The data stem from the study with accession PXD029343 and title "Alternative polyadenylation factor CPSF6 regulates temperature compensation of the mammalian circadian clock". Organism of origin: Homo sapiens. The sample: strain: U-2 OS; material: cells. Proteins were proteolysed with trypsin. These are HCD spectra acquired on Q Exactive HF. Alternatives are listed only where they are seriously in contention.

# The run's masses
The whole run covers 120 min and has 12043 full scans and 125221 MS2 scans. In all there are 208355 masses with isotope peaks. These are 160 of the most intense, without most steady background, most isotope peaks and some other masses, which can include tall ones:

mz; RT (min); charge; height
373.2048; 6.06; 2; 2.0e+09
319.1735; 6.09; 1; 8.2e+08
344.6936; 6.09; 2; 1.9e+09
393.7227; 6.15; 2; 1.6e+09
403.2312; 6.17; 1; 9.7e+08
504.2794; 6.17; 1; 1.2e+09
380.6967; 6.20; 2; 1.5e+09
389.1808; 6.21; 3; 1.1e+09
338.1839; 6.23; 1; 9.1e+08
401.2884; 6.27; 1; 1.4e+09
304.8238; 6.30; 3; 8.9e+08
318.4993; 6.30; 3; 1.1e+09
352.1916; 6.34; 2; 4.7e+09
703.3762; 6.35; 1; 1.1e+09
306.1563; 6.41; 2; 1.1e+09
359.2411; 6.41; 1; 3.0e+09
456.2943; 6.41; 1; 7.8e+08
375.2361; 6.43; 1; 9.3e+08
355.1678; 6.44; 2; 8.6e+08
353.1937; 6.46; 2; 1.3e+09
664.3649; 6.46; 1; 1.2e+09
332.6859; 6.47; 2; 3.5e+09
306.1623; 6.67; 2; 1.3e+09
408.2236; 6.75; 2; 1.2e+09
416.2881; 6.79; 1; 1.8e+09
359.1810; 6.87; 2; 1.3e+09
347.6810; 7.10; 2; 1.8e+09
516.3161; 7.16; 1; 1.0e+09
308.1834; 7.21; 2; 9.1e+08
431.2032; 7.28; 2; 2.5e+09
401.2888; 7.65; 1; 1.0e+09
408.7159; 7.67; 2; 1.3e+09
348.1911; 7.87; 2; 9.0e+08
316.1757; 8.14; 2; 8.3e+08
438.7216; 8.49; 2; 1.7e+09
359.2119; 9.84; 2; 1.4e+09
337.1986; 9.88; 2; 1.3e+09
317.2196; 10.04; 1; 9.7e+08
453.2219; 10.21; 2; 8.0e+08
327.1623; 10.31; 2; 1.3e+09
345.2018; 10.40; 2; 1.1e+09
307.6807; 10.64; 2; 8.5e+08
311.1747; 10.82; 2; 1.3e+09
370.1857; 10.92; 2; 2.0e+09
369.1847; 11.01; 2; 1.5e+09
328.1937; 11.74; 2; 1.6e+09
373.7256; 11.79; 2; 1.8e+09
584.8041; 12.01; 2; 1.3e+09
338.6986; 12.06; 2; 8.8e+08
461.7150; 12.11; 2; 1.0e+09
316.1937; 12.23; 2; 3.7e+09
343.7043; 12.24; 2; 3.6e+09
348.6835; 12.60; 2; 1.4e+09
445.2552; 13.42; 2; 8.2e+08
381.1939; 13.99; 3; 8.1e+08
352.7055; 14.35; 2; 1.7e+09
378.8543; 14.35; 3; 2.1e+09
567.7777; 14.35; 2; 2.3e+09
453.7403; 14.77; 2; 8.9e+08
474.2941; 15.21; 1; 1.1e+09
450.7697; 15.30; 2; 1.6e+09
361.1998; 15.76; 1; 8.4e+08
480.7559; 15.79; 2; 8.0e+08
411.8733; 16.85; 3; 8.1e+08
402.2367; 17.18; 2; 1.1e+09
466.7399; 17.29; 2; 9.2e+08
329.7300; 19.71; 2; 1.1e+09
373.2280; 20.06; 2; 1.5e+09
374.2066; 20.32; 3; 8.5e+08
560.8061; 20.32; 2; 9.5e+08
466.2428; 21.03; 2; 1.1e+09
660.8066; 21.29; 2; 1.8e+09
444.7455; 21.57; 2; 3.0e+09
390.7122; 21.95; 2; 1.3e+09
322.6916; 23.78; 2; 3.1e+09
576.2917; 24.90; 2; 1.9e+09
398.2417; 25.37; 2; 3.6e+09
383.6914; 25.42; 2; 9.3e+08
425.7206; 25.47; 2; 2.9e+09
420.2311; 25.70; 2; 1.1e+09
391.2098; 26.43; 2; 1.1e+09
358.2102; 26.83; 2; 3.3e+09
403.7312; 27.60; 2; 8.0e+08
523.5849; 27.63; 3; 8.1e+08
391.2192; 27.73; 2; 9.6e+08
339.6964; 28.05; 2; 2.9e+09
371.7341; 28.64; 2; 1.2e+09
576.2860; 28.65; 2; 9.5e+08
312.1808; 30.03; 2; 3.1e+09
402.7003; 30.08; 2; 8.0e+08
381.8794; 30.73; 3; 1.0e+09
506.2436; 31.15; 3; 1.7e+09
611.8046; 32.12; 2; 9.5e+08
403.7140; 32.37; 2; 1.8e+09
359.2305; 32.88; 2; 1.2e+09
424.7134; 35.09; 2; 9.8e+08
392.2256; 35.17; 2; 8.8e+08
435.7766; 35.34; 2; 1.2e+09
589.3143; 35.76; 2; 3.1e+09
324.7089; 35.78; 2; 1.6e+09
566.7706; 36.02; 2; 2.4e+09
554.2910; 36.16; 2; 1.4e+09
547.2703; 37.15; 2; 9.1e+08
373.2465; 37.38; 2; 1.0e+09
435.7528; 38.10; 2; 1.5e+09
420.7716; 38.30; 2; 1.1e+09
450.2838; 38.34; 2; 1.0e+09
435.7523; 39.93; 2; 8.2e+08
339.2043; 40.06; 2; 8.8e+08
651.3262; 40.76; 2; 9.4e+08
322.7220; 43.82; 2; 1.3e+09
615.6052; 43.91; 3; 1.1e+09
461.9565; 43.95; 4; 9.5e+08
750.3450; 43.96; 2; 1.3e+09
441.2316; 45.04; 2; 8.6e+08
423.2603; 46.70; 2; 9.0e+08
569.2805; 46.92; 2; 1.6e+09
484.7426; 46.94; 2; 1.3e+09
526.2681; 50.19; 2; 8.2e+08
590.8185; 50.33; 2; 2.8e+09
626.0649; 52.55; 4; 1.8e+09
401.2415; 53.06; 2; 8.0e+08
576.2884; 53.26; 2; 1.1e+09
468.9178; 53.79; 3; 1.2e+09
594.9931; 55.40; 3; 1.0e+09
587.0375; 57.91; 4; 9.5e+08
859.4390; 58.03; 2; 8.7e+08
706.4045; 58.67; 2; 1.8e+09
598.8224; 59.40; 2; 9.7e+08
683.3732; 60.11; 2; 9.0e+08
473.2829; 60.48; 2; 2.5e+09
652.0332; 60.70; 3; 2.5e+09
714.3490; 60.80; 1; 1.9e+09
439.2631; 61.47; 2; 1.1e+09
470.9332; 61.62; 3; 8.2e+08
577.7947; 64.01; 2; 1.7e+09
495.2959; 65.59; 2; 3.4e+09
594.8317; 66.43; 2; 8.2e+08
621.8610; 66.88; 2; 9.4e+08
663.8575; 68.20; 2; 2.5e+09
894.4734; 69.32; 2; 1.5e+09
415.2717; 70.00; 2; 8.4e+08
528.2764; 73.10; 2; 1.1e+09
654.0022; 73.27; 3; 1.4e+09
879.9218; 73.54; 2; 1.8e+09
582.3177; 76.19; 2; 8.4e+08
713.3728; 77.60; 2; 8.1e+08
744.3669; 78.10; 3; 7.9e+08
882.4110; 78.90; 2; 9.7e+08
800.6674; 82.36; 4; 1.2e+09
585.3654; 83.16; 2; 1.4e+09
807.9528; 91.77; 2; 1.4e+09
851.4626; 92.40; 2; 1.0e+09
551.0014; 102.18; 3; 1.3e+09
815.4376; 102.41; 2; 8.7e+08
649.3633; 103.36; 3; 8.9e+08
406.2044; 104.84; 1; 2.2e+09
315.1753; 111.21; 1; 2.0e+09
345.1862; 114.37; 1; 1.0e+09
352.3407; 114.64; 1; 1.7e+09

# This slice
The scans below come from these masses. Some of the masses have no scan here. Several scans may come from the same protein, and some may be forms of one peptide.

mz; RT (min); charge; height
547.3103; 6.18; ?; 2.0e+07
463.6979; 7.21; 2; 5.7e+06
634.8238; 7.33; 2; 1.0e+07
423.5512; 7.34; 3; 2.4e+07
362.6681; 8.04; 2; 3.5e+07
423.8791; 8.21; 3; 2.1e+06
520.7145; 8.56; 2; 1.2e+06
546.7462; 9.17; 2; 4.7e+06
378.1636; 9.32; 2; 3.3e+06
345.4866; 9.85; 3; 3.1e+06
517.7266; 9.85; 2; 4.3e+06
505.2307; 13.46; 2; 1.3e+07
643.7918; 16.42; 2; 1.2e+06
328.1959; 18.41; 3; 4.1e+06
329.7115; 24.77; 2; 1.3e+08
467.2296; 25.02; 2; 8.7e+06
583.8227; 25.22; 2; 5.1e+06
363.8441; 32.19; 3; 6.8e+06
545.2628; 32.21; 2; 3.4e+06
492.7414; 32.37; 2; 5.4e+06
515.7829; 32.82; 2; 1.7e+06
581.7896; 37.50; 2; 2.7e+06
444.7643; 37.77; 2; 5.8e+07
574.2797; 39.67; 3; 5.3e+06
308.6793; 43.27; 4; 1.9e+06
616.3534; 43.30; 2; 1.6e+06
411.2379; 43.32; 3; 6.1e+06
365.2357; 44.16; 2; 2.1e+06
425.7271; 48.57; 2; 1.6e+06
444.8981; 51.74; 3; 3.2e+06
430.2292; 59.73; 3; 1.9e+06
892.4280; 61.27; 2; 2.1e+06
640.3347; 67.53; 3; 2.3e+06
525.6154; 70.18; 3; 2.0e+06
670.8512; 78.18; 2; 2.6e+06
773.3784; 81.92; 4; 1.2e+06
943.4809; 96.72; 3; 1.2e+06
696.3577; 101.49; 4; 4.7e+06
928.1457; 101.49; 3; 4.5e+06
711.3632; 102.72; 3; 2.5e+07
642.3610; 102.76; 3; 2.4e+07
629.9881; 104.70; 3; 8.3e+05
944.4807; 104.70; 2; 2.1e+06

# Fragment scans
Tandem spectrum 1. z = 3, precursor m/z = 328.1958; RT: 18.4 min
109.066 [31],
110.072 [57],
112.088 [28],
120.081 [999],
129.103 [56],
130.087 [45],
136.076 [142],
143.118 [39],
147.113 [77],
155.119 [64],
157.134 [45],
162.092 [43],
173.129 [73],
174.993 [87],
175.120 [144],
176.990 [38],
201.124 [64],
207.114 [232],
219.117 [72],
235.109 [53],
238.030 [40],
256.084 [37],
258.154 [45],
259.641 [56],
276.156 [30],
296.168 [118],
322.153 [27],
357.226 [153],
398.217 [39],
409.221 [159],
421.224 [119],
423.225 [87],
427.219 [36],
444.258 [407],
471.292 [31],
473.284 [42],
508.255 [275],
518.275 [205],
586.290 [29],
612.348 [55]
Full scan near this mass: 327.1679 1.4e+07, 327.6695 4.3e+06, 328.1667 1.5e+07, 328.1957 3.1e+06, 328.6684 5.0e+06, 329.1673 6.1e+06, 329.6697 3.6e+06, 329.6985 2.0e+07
Ions assigned: y1 147.113, y3 398.217, y5 612.348, y1-H2O 129.103, y1-NH3 130.087, a2 143.118, imm H 110.072
Peptide candidates:
  VASLTLHNK	moderate
From: Ankycorbin (RAI14, Q9P0K7), if the peptide is right

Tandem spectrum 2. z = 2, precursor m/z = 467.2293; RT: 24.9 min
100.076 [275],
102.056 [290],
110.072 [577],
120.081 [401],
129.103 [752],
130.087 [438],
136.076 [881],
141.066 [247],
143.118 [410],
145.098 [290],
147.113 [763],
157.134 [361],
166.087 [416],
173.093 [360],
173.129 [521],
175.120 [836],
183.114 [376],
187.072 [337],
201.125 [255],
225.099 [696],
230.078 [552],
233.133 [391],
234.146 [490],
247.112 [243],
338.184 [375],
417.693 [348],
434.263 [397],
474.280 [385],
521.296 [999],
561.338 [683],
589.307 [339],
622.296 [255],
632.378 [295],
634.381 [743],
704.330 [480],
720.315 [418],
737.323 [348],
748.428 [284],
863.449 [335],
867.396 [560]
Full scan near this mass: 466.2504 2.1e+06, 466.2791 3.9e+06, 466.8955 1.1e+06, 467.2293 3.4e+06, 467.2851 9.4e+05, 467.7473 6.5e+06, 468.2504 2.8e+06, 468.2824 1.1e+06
Ions assigned: y1 175.120, y5 622.296, y6 737.323, y7 2+ 417.693, imm E 102.056, imm F 120.081
Peptide candidates:
  VPDGFENR	strong
From: DNA-directed RNA polymerase III subunit RPC1 (POLR3A, O14802)
Apparently also in the isolation window: ATVM(+15.99)LYDDGNKR/3 at m/z 466.90, with b2 173.093, y4 474.280, y5 589.307, y6 704.330, y7 867.396

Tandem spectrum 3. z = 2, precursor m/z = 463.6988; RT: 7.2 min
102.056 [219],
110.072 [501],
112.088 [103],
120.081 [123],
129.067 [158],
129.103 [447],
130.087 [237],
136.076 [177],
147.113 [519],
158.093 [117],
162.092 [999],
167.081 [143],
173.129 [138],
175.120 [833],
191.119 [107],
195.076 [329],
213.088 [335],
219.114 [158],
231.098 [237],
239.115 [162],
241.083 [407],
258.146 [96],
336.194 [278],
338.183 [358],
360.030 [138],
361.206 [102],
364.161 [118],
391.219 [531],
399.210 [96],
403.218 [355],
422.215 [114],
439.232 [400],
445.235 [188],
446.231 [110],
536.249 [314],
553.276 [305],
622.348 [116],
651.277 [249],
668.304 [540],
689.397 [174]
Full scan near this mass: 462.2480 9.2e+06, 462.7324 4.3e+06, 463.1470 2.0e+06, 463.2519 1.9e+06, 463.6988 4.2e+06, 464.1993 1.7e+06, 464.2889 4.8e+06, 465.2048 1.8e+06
Ions assigned: y1 175.120, y2 338.183, y3 439.232, y4 553.276, y5 668.304, y1-NH3 158.093, y4-NH3 536.249, y5-NH3 651.277, b2-H2O 241.083, a1 102.056, a2 231.098, imm R-NH3 112.088, imm Y 136.076
Peptide candidates:
  EEDNTYR	very strong
From: AP-1 complex subunit gamma-1 (AP1G1, O43747)

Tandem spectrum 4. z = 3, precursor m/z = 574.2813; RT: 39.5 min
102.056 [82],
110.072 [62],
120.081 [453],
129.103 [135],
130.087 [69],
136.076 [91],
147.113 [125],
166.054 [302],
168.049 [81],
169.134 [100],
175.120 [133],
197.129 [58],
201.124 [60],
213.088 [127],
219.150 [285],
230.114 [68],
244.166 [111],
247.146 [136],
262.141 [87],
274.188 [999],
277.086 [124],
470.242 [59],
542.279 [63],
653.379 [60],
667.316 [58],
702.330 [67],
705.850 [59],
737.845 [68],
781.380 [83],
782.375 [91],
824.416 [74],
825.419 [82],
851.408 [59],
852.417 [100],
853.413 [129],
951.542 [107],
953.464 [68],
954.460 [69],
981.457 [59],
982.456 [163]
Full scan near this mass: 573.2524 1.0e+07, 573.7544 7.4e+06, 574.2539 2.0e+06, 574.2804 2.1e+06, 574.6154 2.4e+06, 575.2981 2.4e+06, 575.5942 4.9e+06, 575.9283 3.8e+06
Ions assigned: y1 147.113, y2 262.141, y13 2+ 702.330, y14 2+ 737.845, b2 247.146, y1-H2O 129.103, y1-NH3 130.087, y14-CH4SO 2+ 705.850, a2 219.150, imm E 102.056, imm H 110.072, imm F 120.081
Peptide candidates:
  VFAAGEETAHM(+15.99)SLVDK	strong
From: Replication factor C subunit 1 (RFC1, P35251)

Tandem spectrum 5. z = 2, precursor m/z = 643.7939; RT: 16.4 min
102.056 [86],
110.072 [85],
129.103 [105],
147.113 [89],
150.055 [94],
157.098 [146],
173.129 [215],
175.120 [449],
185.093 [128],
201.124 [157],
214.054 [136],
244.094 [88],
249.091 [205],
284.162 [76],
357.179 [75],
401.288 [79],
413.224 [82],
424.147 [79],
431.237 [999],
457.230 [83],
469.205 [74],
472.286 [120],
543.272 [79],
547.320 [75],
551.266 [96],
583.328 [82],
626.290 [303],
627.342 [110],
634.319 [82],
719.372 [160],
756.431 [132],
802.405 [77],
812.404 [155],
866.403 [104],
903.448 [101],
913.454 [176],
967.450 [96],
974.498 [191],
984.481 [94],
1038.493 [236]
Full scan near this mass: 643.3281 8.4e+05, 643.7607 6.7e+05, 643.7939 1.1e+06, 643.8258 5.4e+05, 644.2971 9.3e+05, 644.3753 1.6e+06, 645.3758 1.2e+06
Ions assigned: y1 175.120, y5 547.320, y7 719.372, y8 866.403, y9 967.450, y10 1038.493, b2 249.091, y8-CH4SO 802.405, y10-CH4SO 974.498, b2-CH4SO 185.093, b4-CH4SO 357.179
Peptide candidates:
  TM(+15.99)ATM(+15.99)GDTLASR	very strong
From: Protein transport protein Sec16A (SEC16A, O15027)

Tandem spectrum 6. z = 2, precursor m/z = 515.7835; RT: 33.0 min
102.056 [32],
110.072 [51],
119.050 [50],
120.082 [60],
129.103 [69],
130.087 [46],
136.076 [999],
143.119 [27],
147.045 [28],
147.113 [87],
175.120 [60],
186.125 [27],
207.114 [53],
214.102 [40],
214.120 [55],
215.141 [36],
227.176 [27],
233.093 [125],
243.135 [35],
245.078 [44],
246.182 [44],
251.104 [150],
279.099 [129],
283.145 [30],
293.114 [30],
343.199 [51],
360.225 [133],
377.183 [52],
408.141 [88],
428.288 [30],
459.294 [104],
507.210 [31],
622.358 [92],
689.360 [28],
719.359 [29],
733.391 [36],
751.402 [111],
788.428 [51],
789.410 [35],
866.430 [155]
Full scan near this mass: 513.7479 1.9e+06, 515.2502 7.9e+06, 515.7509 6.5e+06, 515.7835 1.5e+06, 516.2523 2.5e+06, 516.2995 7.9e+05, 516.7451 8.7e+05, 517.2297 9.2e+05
Ions assigned: y1 175.120, y6 689.360, y7 788.428, b2 243.135, a2 215.141, imm E 102.056
Peptide candidates:
  LEVNAETVR	strong
From: DNA-directed RNA polymerase III subunit RPC1 (POLR3A, O14802)
Apparently also in the isolation window: YDEYVNVK/2 at m/z 515.25, with y1 147.113, y2 246.182, b2 279.099, y3 360.225, b3 408.141, y4 459.294, y5 622.358, y6 751.402, y7 866.430

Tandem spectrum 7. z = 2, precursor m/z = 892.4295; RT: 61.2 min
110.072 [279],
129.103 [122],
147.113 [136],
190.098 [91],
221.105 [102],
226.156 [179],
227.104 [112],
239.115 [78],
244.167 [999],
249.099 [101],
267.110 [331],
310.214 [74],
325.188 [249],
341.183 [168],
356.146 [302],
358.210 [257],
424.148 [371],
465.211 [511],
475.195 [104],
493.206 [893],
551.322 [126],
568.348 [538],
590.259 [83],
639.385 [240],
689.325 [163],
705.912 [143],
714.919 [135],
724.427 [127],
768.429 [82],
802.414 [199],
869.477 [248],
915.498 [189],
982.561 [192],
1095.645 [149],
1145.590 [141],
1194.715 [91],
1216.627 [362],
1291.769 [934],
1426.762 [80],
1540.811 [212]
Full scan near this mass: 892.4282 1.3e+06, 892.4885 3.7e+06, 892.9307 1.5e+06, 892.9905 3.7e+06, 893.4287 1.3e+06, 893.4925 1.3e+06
Ions assigned: y1 147.113, y1-H2O 129.103, y9-H2O 915.498
Peptide candidates:
  DTEAGETFSSVQANLSK	weak
From: Replication factor C subunit 1 (RFC1, P35251), if the peptide is right

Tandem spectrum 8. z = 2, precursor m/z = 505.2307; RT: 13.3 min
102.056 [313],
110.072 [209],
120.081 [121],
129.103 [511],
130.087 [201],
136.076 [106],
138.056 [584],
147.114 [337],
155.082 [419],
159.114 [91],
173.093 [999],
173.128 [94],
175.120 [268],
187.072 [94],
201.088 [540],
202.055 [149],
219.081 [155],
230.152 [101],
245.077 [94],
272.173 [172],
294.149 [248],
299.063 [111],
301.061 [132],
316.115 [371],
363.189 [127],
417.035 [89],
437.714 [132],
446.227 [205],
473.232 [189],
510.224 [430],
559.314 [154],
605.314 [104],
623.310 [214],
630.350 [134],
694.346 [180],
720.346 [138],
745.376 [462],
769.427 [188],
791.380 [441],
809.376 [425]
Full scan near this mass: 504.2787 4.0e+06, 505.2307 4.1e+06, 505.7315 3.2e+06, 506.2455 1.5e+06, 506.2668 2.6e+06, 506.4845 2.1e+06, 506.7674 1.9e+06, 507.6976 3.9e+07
Ions assigned: y1 147.114, y2 294.149, y4 510.224, y5 623.310, y6 694.346, y7 809.376, b2 201.088, b3 316.115, y1-H2O 129.103, y1-NH3 130.087, y2-CH4SO 230.152, y4-CH4SO 446.227, y5-CH4SO 559.314, y6-CH4SO 630.350, y7-CH4SO 745.376, a2 173.093, prec-CH4SO 2+ 473.232, imm E 102.056
Peptide candidates:
  AEDALSEM(+15.99)K	very strong
From: Ankycorbin (RAI14, Q9P0K7)

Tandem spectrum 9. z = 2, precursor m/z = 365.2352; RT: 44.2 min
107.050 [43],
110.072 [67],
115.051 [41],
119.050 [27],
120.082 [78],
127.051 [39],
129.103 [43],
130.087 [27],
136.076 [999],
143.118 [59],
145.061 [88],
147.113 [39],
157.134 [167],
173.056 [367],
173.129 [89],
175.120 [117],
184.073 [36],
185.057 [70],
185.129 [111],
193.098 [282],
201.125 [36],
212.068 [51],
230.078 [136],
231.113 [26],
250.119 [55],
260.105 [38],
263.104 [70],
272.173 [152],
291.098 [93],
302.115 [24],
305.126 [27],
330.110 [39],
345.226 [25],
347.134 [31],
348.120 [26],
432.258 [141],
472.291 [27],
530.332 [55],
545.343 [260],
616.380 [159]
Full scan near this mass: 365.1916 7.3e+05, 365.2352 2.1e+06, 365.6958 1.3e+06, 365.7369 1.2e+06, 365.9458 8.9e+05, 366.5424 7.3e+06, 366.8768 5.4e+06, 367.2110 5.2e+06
Ions assigned: y1 175.120, y3 345.226, y4 432.258, y5 545.343, y6 616.380, b2 185.129, a2 157.134
Peptide candidates:
  LALSGLR	strong
From: Selenoprotein N (SELENON, Q9NZV5) (or a close relative)

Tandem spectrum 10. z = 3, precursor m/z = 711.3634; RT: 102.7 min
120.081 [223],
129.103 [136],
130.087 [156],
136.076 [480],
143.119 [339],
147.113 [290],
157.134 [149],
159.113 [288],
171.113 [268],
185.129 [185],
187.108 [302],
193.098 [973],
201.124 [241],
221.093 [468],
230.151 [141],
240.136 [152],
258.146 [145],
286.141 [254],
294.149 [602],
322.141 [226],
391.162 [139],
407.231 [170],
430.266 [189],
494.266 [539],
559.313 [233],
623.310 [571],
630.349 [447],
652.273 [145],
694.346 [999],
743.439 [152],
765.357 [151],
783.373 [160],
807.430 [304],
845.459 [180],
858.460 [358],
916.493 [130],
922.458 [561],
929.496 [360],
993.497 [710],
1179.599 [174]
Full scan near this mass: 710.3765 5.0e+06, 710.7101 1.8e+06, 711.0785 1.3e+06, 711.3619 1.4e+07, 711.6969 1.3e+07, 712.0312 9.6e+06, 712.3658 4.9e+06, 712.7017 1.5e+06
Ions assigned: y1 147.113, y2 294.149, y3 407.231, y4 494.266, y5 623.310, y6 694.346, y7 807.430, y8 922.458, y9 993.497, y11 1179.599, b2 221.093, b3 322.141, b7 783.373, y1-H2O 129.103, y1-NH3 130.087, y2-CH4SO 230.151, y4-CH4SO 430.266, y5-CH4SO 559.313, y6-CH4SO 630.349, y8-CH4SO 858.460, y9-CH4SO 929.496, b4-H2O 391.162, b6-H2O 652.273, b7-H2O 765.357, a2 193.098, internal IG-CO 143.119, internal AI-CO 157.134, internal SV-CO 159.113, internal IG 171.113, internal AI 185.129, internal SV 187.108, internal LS 201.124, internal GLS-H2O 240.136, internal GLS 258.146, internal VAD 286.141, imm Y 136.076
Peptide candidates:
  GYTSW(+3.99)AIGLSVADLAESIM(+15.99)K	strong
From: L-lactate dehydrogenase A chain (LDHA, P00338)

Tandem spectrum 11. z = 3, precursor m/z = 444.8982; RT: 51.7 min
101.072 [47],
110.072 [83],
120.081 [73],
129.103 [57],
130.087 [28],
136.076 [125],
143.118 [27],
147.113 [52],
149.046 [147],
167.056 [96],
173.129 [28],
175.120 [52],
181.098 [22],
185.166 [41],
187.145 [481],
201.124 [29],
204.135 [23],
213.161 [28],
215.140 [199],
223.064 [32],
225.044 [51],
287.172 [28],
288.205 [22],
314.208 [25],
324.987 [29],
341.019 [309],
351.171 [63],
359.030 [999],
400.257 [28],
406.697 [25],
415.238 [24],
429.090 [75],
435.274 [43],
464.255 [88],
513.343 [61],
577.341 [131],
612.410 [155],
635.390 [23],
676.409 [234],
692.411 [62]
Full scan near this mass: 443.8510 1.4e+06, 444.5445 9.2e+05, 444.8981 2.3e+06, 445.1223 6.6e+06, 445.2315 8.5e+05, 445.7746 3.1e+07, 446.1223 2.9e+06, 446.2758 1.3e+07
Ions assigned: y1 175.120, y2 288.205, y3 435.274, y5 635.390, y6 692.411, y7 2+ 415.238, imm Q 101.072, imm H 110.072, imm F 120.081
Peptide candidates:
  M(+15.99)DLQHGSLFLR	strong
From: L-lactate dehydrogenase A chain (LDHA, P00338)

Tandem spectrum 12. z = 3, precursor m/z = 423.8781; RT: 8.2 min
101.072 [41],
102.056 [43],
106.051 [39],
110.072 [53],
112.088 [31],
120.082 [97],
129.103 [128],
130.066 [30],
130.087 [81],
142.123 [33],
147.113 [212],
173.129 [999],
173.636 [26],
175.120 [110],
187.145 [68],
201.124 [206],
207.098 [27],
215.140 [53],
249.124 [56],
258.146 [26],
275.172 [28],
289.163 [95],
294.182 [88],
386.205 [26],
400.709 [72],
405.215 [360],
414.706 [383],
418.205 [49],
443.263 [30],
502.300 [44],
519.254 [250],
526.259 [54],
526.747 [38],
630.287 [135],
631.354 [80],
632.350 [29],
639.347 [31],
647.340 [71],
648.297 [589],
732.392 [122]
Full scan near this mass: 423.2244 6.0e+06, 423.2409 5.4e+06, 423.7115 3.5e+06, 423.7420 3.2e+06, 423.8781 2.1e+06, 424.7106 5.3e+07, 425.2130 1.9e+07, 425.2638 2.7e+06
Ions assigned: no ion series assigned
Peptide candidates: not identified

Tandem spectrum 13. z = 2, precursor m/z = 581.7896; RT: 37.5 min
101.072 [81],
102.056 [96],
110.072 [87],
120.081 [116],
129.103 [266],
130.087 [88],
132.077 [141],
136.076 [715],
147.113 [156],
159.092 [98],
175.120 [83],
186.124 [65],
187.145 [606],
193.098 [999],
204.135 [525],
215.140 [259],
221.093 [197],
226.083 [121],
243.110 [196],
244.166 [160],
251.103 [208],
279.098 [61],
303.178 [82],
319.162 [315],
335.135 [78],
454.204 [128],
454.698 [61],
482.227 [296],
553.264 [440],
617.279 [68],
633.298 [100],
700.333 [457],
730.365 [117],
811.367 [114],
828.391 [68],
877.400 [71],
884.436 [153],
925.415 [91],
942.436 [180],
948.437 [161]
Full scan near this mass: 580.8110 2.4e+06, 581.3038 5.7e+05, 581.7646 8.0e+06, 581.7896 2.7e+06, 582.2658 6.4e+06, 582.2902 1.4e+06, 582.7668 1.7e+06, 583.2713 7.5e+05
Ions assigned: y1 147.113, y2 244.166, y5 617.279, y6 730.365, y7 877.400, y8 948.437, b2 215.140, y1-H2O 129.103, y1-NH3 130.087, y8-CH4SO 884.436, a2 187.145, imm E 102.056
Peptide candidates:
  TLAM(+15.99)LDEEPK	very strong
From: Replication factor C subunit 1 (RFC1, P35251)

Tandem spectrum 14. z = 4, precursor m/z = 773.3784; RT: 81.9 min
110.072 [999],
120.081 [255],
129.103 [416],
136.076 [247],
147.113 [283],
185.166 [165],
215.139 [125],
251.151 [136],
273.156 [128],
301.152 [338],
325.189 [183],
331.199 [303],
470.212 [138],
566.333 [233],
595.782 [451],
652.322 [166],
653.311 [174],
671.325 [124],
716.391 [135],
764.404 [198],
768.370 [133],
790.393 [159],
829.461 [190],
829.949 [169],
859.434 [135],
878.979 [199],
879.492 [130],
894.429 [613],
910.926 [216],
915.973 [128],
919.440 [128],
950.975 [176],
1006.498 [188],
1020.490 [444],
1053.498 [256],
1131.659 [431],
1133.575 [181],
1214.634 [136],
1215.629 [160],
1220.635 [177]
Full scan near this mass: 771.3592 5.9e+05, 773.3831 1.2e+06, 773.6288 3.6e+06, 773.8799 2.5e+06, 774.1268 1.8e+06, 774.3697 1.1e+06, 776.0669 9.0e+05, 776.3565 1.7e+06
Ions assigned: y1 147.113, y7 790.393, y8 919.440, y9 1020.490, y10 1133.575, y16 2+ 894.429, y17 2+ 950.975, b9 1053.498, b10 2+ 595.782, b11 2+ 652.322, b16 2+ 910.926, b17 3+ 653.311, y1-H2O 129.103, internal LT 215.139, internal LH 251.151, imm H 110.072, imm F 120.081, imm Y 136.076
Peptide candidates:
  KM(+15.99)DEYVASLHLPSFDAHLTELTDDQAK	strong
From: S-adenosylhomocysteine hydrolase-like protein 1 (AHCYL1, O43865)

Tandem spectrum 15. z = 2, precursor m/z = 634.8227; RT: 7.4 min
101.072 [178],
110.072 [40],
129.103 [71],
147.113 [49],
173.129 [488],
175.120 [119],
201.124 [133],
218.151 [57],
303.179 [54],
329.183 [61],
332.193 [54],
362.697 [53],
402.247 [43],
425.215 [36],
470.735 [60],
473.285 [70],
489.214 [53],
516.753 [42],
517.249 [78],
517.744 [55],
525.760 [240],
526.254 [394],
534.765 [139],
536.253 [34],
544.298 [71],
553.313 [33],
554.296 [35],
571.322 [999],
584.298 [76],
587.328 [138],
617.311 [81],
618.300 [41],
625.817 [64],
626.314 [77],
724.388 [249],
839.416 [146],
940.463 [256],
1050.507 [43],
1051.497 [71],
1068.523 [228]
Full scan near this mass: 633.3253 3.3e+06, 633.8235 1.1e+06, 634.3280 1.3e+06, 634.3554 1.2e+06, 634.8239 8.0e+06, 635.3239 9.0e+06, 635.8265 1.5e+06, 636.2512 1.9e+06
Ions assigned: y1 175.120, y2 303.179, y3 402.247, y4 473.285, y5 587.328, y6 724.388, y6 2+ 362.697, y7 839.416, y8 940.463, y8 2+ 470.735, y9 1068.523, y9 2+ 534.765, y10 2+ 584.298, b2 201.124, b3 329.183, y9-H2O 1050.507, y9-NH3 1051.497, y9-H2O 2+ 525.760, y9-NH3 2+ 526.254, a2 173.129, prec-H2O 2+ 625.817, prec-NH3 2+ 626.314, imm Q 101.072, imm H 110.072
Peptide candidates:
  TVQTDHNAVQR	very strong
From: AP-1 complex subunit gamma-1 (AP1G1, O43747)

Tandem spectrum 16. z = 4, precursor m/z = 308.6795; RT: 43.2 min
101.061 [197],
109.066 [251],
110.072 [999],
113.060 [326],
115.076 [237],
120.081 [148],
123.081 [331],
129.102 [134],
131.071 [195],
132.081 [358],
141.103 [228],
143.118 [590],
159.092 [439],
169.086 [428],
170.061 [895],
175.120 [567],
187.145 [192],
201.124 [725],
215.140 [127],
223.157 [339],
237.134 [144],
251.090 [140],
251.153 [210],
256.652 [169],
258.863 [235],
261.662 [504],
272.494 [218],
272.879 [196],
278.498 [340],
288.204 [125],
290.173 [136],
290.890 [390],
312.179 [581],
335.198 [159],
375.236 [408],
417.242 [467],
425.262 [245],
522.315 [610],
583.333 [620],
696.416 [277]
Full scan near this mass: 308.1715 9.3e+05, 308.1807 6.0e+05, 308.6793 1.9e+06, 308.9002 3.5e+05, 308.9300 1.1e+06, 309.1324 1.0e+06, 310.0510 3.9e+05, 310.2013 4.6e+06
Ions assigned: y1 175.120, y2 288.204, y3 375.236, y4 2+ 256.652, y5 583.333, y6 696.416, y7 2+ 417.242, y7 3+ 278.498, y9 3+ 335.198, a2 201.124, imm H 110.072
Peptide candidates:
  DLAVHIAHSLR	very strong
From: Alanyl-tRNA editing protein Aarsd1 (AARSD1, Q9BTE6)

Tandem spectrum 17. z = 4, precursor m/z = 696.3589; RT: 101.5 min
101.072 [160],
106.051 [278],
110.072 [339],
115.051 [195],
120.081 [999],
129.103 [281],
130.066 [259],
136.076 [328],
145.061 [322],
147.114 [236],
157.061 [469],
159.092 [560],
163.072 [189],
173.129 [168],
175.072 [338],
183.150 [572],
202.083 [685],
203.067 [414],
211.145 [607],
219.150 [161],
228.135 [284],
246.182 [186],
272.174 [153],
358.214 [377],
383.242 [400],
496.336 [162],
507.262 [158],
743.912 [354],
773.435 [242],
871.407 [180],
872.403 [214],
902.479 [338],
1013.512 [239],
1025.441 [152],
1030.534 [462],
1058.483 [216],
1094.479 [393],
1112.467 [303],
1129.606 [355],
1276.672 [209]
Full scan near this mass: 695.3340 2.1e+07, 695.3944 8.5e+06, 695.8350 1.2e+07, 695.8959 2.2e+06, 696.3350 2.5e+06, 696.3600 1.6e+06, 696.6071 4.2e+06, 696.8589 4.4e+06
Ions assigned: y1 147.114, y2 246.182, y3 383.242, y6 773.435, y7 902.479, y8 1030.534, y9 1129.606, y10 1276.672, y12 2+ 743.912, b2 203.067, b8 1025.441, b9 1112.467, y1-H2O 129.103, y8-NH3 1013.512, y8-NH3 2+ 507.262, a2 175.072, internal PL-CO 183.150, internal PL 211.145, internal VQ 228.135, internal PLF 358.214, imm Q 101.072, imm H 110.072, imm F 120.081, imm Y 136.076
Peptide candidates:
  SDLFFHDYSIAPLFVQENYIHVK	very strong
From: Replication factor C subunit 1 (RFC1, P35251)

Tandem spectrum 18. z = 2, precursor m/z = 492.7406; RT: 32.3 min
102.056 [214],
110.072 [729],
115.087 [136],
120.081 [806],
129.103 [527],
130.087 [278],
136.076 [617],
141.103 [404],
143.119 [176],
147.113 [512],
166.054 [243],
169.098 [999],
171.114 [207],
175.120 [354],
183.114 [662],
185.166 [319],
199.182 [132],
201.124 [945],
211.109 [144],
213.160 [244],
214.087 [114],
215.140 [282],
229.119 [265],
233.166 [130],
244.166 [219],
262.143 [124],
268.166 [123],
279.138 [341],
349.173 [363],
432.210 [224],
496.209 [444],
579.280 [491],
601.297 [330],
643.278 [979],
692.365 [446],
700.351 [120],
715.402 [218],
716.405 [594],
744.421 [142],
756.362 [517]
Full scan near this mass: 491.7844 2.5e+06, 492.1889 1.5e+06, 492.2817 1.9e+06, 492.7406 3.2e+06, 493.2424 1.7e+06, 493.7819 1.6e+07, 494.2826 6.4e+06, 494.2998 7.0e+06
Ions assigned: y1 147.113, y2 262.143, y3 349.173, y4 496.209, y5 643.278, y6 756.362, b2 229.119, y1-H2O 129.103, y1-NH3 130.087, y4-CH4SO 432.210, y5-CH4SO 579.280, y6-CH4SO 692.365, b2-H2O 211.109, a1 102.056, a2 201.124, imm F 120.081
Peptide candidates:
  EVIFM(+15.99)SDK	very strong
From: Deoxycytidylate deaminase (DCTD, P32321)

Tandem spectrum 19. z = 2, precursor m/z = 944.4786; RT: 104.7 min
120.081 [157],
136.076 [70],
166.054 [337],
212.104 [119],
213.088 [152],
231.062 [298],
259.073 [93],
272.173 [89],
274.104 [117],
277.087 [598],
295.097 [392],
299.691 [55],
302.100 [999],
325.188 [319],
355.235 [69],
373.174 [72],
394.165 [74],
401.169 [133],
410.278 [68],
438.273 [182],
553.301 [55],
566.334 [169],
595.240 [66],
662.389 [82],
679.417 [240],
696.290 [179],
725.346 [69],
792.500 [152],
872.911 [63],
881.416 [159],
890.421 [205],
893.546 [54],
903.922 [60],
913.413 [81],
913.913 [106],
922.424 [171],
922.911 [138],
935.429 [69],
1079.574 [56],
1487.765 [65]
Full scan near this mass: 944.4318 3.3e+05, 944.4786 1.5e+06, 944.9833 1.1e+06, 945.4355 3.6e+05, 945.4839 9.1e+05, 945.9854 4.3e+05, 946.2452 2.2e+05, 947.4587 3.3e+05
Ions assigned: y1 166.054, y2 295.097, y3 394.165, y5 595.240, y6 696.290, b2 231.062, b3 302.100, b4 401.169, b7 725.346, b10 1079.574, y2-H2O 277.087, a3 274.104, a4 373.174, internal PN 212.104, internal PNL 325.188, internal LIQ 355.235, internal PNLI 438.273, internal PNLIQ 566.334, internal PNLIQL 679.417
Peptide candidates:
  DDAVPNLIQLITNSVEM(+15.99)	very strong
From: AP-1 complex subunit gamma-1 (AP1G1, O43747)

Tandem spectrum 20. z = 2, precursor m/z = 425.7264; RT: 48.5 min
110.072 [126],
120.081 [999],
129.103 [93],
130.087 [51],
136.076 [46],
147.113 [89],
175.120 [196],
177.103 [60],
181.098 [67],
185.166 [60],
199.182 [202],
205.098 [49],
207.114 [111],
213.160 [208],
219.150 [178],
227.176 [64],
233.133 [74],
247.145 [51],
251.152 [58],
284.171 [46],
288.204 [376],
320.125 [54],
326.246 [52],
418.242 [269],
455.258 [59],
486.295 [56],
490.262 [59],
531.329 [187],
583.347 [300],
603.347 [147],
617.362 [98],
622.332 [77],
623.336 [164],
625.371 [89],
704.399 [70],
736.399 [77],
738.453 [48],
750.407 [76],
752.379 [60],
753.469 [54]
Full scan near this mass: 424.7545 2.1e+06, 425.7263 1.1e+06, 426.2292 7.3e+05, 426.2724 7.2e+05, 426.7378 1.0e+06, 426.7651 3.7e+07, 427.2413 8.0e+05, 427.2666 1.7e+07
Ions assigned: y1 175.120, y4 418.242, y5 531.329, b3 320.125, imm F 120.081
Peptide candidates:
  DGFLGVSR	strong
From: Selenoprotein N (SELENON, Q9NZV5)

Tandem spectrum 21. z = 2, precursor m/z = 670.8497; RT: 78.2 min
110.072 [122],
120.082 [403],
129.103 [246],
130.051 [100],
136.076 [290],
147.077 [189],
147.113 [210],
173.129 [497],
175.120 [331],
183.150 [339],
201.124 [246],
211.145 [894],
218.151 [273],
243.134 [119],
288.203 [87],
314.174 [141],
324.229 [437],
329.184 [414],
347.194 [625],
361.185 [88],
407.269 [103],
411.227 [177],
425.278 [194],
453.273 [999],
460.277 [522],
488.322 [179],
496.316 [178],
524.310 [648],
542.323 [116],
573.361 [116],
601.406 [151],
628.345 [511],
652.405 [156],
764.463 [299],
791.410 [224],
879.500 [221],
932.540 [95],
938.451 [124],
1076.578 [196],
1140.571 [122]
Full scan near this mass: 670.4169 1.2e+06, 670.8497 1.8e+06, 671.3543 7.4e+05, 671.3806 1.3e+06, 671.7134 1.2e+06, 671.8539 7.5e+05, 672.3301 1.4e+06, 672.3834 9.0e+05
Ions assigned: y1 175.120, y2 288.203, y4 488.322, y5 601.406, y6 764.463, y7 879.500, y9 1140.571, b2 201.124, y9-CH4SO 1076.578, a2 173.129, imm Y 136.076
Peptide candidates:
  TVNM(+15.99)DYLSLLR	very strong
From: Replication factor C subunit 1 (RFC1, P35251)

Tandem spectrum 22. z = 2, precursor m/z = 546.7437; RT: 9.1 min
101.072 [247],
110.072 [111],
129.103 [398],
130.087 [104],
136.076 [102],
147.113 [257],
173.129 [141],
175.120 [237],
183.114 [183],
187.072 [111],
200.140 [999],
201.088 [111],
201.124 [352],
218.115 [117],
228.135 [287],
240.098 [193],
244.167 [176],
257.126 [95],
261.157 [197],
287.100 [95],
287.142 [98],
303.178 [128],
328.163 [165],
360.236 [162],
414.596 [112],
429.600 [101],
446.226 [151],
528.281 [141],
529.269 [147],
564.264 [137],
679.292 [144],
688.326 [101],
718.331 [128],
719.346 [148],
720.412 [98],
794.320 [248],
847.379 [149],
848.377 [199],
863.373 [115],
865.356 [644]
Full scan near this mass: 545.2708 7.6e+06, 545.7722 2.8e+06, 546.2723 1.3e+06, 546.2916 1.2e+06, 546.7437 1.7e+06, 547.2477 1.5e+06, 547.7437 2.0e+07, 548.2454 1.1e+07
Ions assigned: y1 147.113, y2 261.157, y5 564.264, y6 679.292, y7 794.320, y8 865.356, b2 228.135, y1-H2O 129.103, y1-NH3 130.087, a2 200.140
Peptide candidates:
  NLADDSSENK	very strong
From: Replication factor C subunit 1 (RFC1, P35251)

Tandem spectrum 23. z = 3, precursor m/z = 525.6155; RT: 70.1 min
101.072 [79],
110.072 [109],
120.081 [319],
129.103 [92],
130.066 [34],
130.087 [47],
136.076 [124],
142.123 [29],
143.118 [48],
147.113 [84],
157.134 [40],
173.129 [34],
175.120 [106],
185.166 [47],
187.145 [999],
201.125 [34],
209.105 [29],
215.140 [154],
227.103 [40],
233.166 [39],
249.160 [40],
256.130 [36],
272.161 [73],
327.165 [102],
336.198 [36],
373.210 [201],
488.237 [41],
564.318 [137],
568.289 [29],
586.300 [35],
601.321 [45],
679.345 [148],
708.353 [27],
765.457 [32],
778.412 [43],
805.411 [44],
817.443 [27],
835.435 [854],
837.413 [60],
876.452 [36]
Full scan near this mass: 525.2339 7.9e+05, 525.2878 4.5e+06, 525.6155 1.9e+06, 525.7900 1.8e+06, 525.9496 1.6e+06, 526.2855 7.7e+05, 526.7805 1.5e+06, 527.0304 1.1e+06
Ions assigned: y1 147.113, y3 373.210, y4 488.237, y5 601.321, y7 805.411, y8 876.452, b5 586.300, y1-H2O 129.103, y1-NH3 130.087, b5-H2O 568.289, a2 249.160, imm H 110.072, imm F 120.081, imm Y 136.076
Peptide candidates:
  LYAHTIAGFLDPEK	very strong
From: RNA polymerase II subunit A C-terminal domain phosphatase (CTDP1, Q9Y5B0)
Apparently also in the isolation window: TIGVDFLER/2 at m/z 525.29, with y1 175.120, b2 215.140, b3 272.161, y4 564.318, y5 679.345, y6 778.412, y7 835.435

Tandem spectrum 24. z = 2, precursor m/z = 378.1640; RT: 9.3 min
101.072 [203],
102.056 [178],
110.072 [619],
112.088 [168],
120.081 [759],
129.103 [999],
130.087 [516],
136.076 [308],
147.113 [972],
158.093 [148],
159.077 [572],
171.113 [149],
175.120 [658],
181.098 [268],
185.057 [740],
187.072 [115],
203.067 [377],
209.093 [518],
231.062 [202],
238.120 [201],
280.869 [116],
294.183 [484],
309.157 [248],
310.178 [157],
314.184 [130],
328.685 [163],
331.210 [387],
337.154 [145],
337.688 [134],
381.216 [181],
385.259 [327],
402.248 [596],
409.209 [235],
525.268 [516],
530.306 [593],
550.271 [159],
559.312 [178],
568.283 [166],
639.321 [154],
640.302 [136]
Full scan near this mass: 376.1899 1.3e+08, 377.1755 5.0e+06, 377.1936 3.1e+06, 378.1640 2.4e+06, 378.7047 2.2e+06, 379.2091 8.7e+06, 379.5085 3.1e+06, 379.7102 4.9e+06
Ions assigned: y1 147.113, y2 294.183, y3 381.216, y5 525.268, y6 640.302, b2 231.062, y1-H2O 129.103, y1-NH3 130.087, a2 203.067, imm F 120.081
Peptide candidates:
  DDGSSFK	very strong
From: Replication factor C subunit 1 (RFC1, P35251)

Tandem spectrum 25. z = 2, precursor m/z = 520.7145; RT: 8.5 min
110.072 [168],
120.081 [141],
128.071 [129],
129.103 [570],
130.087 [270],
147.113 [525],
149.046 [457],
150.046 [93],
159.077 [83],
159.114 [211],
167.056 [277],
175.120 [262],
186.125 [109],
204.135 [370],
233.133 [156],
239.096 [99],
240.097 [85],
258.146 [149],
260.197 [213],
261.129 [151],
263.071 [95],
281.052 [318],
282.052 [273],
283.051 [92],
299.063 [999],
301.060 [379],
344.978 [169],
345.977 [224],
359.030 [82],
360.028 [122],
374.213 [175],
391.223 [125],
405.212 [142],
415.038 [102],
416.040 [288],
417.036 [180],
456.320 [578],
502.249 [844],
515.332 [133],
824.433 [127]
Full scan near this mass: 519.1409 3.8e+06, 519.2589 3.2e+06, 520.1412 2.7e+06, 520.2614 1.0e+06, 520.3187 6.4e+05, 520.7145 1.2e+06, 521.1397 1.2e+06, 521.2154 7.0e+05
Ions assigned: y1 147.113, b2 263.071, y1-H2O 129.103, y1-NH3 130.087, y2-H2O 258.146, imm H 110.072, imm F 120.081
Peptide candidates:
  M(+15.99)DAFM(+15.99)HEK	strong
From: Deoxyhypusine synthase (DHPS, P49366)

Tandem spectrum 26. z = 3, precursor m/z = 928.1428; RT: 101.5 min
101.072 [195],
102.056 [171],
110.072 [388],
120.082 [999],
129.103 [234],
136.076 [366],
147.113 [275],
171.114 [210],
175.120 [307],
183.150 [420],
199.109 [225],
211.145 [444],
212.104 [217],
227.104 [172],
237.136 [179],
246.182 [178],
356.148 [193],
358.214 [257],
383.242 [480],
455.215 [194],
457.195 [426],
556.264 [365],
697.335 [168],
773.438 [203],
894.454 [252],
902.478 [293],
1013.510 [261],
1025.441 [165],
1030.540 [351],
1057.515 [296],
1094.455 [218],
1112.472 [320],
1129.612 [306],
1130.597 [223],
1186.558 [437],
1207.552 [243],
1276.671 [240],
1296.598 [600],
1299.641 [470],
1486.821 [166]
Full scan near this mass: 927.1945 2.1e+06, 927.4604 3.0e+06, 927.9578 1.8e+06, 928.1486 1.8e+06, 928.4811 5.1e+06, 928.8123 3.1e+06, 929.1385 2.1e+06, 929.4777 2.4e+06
The same neutral mass as scan 17, in a different charge state and at about the same time. Recurring here: scan 17's y1, y2, y3, y6, y7, y8, y9 and y10.
Ions assigned: y1 147.113, y2 246.182, y3 383.242, y6 773.438, y7 902.478, y8 1030.540, y9 1129.612, y10 1276.671, y12 1486.821, b8 1025.441, b9 1112.472, b11 1296.598, b12 2+ 697.335, y1-H2O 129.103, y8-NH3 1013.510, b9-H2O 1094.455, b10-H2O 1207.552, internal PL-CO 183.150, internal PL 211.145, internal HV 237.136, internal PLF 358.214, imm Q 101.072, imm E 102.056, imm H 110.072, imm F 120.082, imm Y 136.076
Peptide candidates:
  SDLFFHDYSIAPLFVQENYIHVK	very strong
From: Replication factor C subunit 1 (RFC1, P35251)

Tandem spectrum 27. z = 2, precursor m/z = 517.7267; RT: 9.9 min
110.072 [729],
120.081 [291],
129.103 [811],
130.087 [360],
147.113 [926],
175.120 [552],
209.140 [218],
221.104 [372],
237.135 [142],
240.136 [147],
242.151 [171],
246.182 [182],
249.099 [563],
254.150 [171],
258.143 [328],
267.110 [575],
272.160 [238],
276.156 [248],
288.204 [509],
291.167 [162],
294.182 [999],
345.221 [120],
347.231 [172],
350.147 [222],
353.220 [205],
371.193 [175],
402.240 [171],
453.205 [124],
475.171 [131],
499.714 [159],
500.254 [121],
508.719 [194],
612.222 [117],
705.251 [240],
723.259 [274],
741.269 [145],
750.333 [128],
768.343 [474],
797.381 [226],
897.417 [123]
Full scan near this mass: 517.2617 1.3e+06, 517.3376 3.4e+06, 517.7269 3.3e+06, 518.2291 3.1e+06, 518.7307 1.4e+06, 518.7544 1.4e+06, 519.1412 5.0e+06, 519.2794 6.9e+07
Ions assigned: y1 147.113, y2 294.182, y6 768.343, y7 2+ 453.205, b2 267.110, b6 741.269, y1-H2O 129.103, y1-NH3 130.087, y6-H2O 750.333, b3-H2O 350.147, b6-H2O 723.259, prec-H2O 2+ 508.719, internal TEED 475.171, imm H 110.072, imm F 120.081
Peptide candidates:
  EHTEEDFK	very strong
From: Large ribosomal subunit protein mL48 (MRPL48, Q96GC5)

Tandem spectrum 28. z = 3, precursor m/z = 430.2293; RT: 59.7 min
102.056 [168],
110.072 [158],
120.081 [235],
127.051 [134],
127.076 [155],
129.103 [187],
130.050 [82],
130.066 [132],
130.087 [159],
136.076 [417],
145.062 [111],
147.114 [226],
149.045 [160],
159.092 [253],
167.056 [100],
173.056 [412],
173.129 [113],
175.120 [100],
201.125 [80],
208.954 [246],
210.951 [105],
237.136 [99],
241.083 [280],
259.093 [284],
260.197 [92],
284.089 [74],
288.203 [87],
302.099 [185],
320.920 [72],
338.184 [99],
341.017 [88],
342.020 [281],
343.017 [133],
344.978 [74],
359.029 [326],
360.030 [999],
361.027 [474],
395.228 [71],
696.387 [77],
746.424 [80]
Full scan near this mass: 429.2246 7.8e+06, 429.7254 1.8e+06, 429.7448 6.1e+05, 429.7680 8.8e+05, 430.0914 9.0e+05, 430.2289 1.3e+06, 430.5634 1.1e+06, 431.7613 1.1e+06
Ions assigned: y1 147.114, y2 260.197, b2 201.125, b3 338.184, y1-H2O 129.103, y1-NH3 130.087, a2 173.129, imm H 110.072, imm Y 136.076, imm W 159.092
Peptide candidates:
  TVHLYDNWIK	strong
From: Very long chain fatty acid elongase 7 (ELOVL7, A1L3X0)

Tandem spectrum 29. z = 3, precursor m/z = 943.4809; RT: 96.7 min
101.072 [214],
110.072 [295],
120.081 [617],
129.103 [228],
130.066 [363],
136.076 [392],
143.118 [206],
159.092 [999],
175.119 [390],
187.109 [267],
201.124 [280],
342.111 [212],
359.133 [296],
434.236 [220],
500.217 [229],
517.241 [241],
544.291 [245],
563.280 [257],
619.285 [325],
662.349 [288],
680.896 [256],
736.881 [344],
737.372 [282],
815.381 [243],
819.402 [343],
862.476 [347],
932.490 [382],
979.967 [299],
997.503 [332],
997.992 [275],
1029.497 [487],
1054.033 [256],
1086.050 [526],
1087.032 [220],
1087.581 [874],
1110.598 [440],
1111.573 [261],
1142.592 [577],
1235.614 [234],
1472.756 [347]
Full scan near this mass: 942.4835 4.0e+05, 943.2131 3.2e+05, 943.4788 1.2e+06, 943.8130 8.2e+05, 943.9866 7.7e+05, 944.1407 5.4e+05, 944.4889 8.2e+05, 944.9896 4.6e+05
Ions assigned: y1 175.119, y4 434.236, y5 563.280, y6 662.349, y8 862.476, y10 1087.581, y10 2+ 544.291, y14 2+ 815.381, y17 2+ 979.967, y18 2+ 1029.497, y19 2+ 1086.050, y20 2+ 1142.592, y22 2+ 1235.614, b3 359.133, y18-CH4SO 2+ 997.503, y19-CH4SO 2+ 1054.033, internal SV 187.109, internal SI 201.124, imm Q 101.072, imm H 110.072, imm W 159.092
Peptide candidates:
  WGDSVLLVDLTHEEM(+15.99)PQSIVEATSR	strong
From: Large ribosomal subunit protein uL4m (MRPL4, Q9BYD3)

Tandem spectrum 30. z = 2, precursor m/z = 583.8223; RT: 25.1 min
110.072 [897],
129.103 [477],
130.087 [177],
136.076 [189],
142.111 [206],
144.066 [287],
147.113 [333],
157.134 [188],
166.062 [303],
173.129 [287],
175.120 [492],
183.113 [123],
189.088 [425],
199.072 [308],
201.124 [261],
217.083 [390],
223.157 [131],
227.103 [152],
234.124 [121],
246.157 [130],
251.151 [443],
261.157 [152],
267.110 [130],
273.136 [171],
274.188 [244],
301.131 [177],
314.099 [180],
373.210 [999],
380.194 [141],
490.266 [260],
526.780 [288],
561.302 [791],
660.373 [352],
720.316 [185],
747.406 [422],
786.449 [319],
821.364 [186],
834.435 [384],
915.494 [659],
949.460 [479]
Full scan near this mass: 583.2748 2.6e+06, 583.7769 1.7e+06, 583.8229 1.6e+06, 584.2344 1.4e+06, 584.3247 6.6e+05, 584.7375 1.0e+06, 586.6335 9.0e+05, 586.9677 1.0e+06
Ions assigned: y1 147.113, y2 261.157, b2 301.131, y1-H2O 129.103, y1-NH3 130.087, a2 273.136, imm H 110.072, imm Y 136.076
Peptide candidates:
  HYLHIIENK	very weak
From: Phenylalanine--tRNA ligase beta subunit (FARSB, Q9NSD9), if the peptide is right

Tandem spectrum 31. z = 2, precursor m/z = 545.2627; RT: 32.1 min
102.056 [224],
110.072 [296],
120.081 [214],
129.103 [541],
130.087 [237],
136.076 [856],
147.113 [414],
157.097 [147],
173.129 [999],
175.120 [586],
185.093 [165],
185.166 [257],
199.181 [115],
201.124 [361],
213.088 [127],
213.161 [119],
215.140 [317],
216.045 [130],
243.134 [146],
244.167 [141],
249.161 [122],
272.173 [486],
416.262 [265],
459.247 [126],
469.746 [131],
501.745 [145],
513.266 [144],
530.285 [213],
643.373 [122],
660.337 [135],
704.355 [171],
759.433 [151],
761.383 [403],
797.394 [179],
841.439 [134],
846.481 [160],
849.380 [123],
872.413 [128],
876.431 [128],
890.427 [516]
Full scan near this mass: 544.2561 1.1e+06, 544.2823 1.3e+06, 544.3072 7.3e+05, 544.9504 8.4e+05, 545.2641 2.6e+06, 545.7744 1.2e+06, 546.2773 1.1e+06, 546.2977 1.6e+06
Ions assigned: y1 175.120, y3 459.247, y4 530.285, y5 643.373, y8 2+ 501.745, b2 185.093, y7-CH4SO 841.439, y8-CH4SO 2+ 469.746, a2 157.097, prec-CH4SO 2+ 513.266, imm H 110.072, imm F 120.081
Peptide candidates:
  SPDM(+15.99)LAHFR	very strong
From: AP-1 complex subunit gamma-1 (AP1G1, O43747)

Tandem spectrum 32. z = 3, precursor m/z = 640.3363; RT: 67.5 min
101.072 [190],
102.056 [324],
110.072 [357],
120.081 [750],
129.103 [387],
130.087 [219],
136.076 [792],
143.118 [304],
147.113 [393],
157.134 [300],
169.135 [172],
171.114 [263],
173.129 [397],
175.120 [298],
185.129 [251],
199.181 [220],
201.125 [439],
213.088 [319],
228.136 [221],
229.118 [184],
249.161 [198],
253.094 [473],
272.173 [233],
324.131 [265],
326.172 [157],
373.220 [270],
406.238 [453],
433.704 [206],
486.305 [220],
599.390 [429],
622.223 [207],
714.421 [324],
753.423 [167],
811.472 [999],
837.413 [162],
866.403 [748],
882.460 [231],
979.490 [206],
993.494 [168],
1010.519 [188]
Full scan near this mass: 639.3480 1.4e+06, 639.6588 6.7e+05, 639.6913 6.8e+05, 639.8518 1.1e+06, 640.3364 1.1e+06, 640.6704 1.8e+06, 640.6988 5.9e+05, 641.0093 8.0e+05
Ions assigned: y1 175.120, y2 272.173, y3 373.220, y4 486.305, y5 599.390, y6 714.421, y7 811.472, y7 2+ 406.238, b2 185.129, b8 866.403, b8 2+ 433.704, b9 979.490, a2 157.134, internal VE-CO 201.125, internal PD 213.088, internal LN 228.136, internal VE 229.118, internal PDL 326.172, imm E 102.056, imm H 110.072
Peptide candidates:
  ALNHSVEDIEPDLLTPR	very strong
From: Zinc finger CCCH domain-containing protein 7A (ZC3H7A, Q8IWR0)

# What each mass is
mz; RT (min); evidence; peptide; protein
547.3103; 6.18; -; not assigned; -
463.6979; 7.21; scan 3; EEDNTYR; AP1G1
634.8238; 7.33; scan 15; TVQTDHNAVQR; AP1G1
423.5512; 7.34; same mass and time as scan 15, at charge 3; TVQTDHNAVQR; AP1G1
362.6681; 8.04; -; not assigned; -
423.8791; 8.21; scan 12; not assigned; -
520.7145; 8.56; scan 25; M(+15.99)DAFM(+15.99)HEK; DHPS
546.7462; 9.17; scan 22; NLADDSSENK; RFC1
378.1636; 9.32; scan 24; DDGSSFK; RFC1
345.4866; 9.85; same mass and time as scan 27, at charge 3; EHTEEDFK; MRPL48
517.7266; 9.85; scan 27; EHTEEDFK; MRPL48
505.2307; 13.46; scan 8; AEDALSEM(+15.99)K; RAI14
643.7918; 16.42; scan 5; TM(+15.99)ATM(+15.99)GDTLASR; SEC16A
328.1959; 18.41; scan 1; VASLTLHNK (uncertain); RAI14, if the peptide is right
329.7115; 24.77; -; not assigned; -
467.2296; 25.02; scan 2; VPDGFENR; POLR3A
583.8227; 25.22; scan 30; HYLHIIENK (only a guess); FARSB, if the peptide is right
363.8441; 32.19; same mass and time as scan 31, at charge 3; SPDM(+15.99)LAHFR; AP1G1
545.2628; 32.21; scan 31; SPDM(+15.99)LAHFR; AP1G1
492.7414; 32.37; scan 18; EVIFM(+15.99)SDK; DCTD
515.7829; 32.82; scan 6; LEVNAETVR; POLR3A
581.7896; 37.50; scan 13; TLAM(+15.99)LDEEPK; RFC1
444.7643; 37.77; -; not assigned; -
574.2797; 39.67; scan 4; VFAAGEETAHM(+15.99)SLVDK; RFC1
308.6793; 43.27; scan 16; DLAVHIAHSLR; AARSD1
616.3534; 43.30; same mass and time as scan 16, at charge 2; DLAVHIAHSLR; AARSD1
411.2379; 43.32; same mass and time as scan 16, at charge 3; DLAVHIAHSLR; AARSD1
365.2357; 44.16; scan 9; LALSGLR; SELENON (or a close relative)
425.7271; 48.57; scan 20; DGFLGVSR; SELENON
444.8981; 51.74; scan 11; M(+15.99)DLQHGSLFLR; LDHA
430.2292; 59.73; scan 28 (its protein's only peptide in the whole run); TVHLYDNWIK; ELOVL7 (rests on one peptide)
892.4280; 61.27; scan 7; DTEAGETFSSVQANLSK (uncertain); RFC1, if the peptide is right
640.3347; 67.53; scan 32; ALNHSVEDIEPDLLTPR; ZC3H7A
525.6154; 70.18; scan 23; LYAHTIAGFLDPEK; CTDP1
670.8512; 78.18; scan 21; TVNM(+15.99)DYLSLLR; RFC1
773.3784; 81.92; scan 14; KM(+15.99)DEYVASLHLPSFDAHLTELTDDQAK; AHCYL1
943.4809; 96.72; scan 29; WGDSVLLVDLTHEEM(+15.99)PQSIVEATSR; MRPL4
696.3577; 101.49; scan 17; SDLFFHDYSIAPLFVQENYIHVK; RFC1
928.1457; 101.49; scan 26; SDLFFHDYSIAPLFVQENYIHVK; RFC1
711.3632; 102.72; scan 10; GYTSW(+3.99)AIGLSVADLAESIM(+15.99)K; LDHA
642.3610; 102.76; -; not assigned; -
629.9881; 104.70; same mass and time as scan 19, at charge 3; DDAVPNLIQLITNSVEM(+15.99); AP1G1
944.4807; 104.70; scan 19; DDAVPNLIQLITNSVEM(+15.99); AP1G1

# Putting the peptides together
- Scans 2 and 6: 2 peptides of DNA-directed RNA polymerase III subunit RPC1 (POLR3A, O14802). These scans cover residues 809-816 and 1142-1150 of its 1390 residues.
- Scans 3, 15, 19 and 31: 4 peptides of AP-1 complex subunit gamma-1 (AP1G1, O43747). These scans cover residues 40-46, 205-213, 335-345 and 435-451 of its 822 residues.
- Scans 4, 13, 17, 21, 22, 24 and 26: 6 peptides of Replication factor C subunit 1 (RFC1, P35251). These scans cover residues 228-237, 571-580, 639-645, 855-893 and 993-1003 of its 1148 residues. Scan 7 may belong here too.
- Scans 9 and 20: 2 peptides of Selenoprotein N (SELENON, Q9NZV5). These scans cover residues 175-189 of its 590 residues. 1 of the peptides could also come from a close relative.
- Scans 10 and 11: 2 peptides of L-lactate dehydrogenase A chain (LDHA, P00338). These scans cover residues 63-73 and 246-265 of its 332 residues.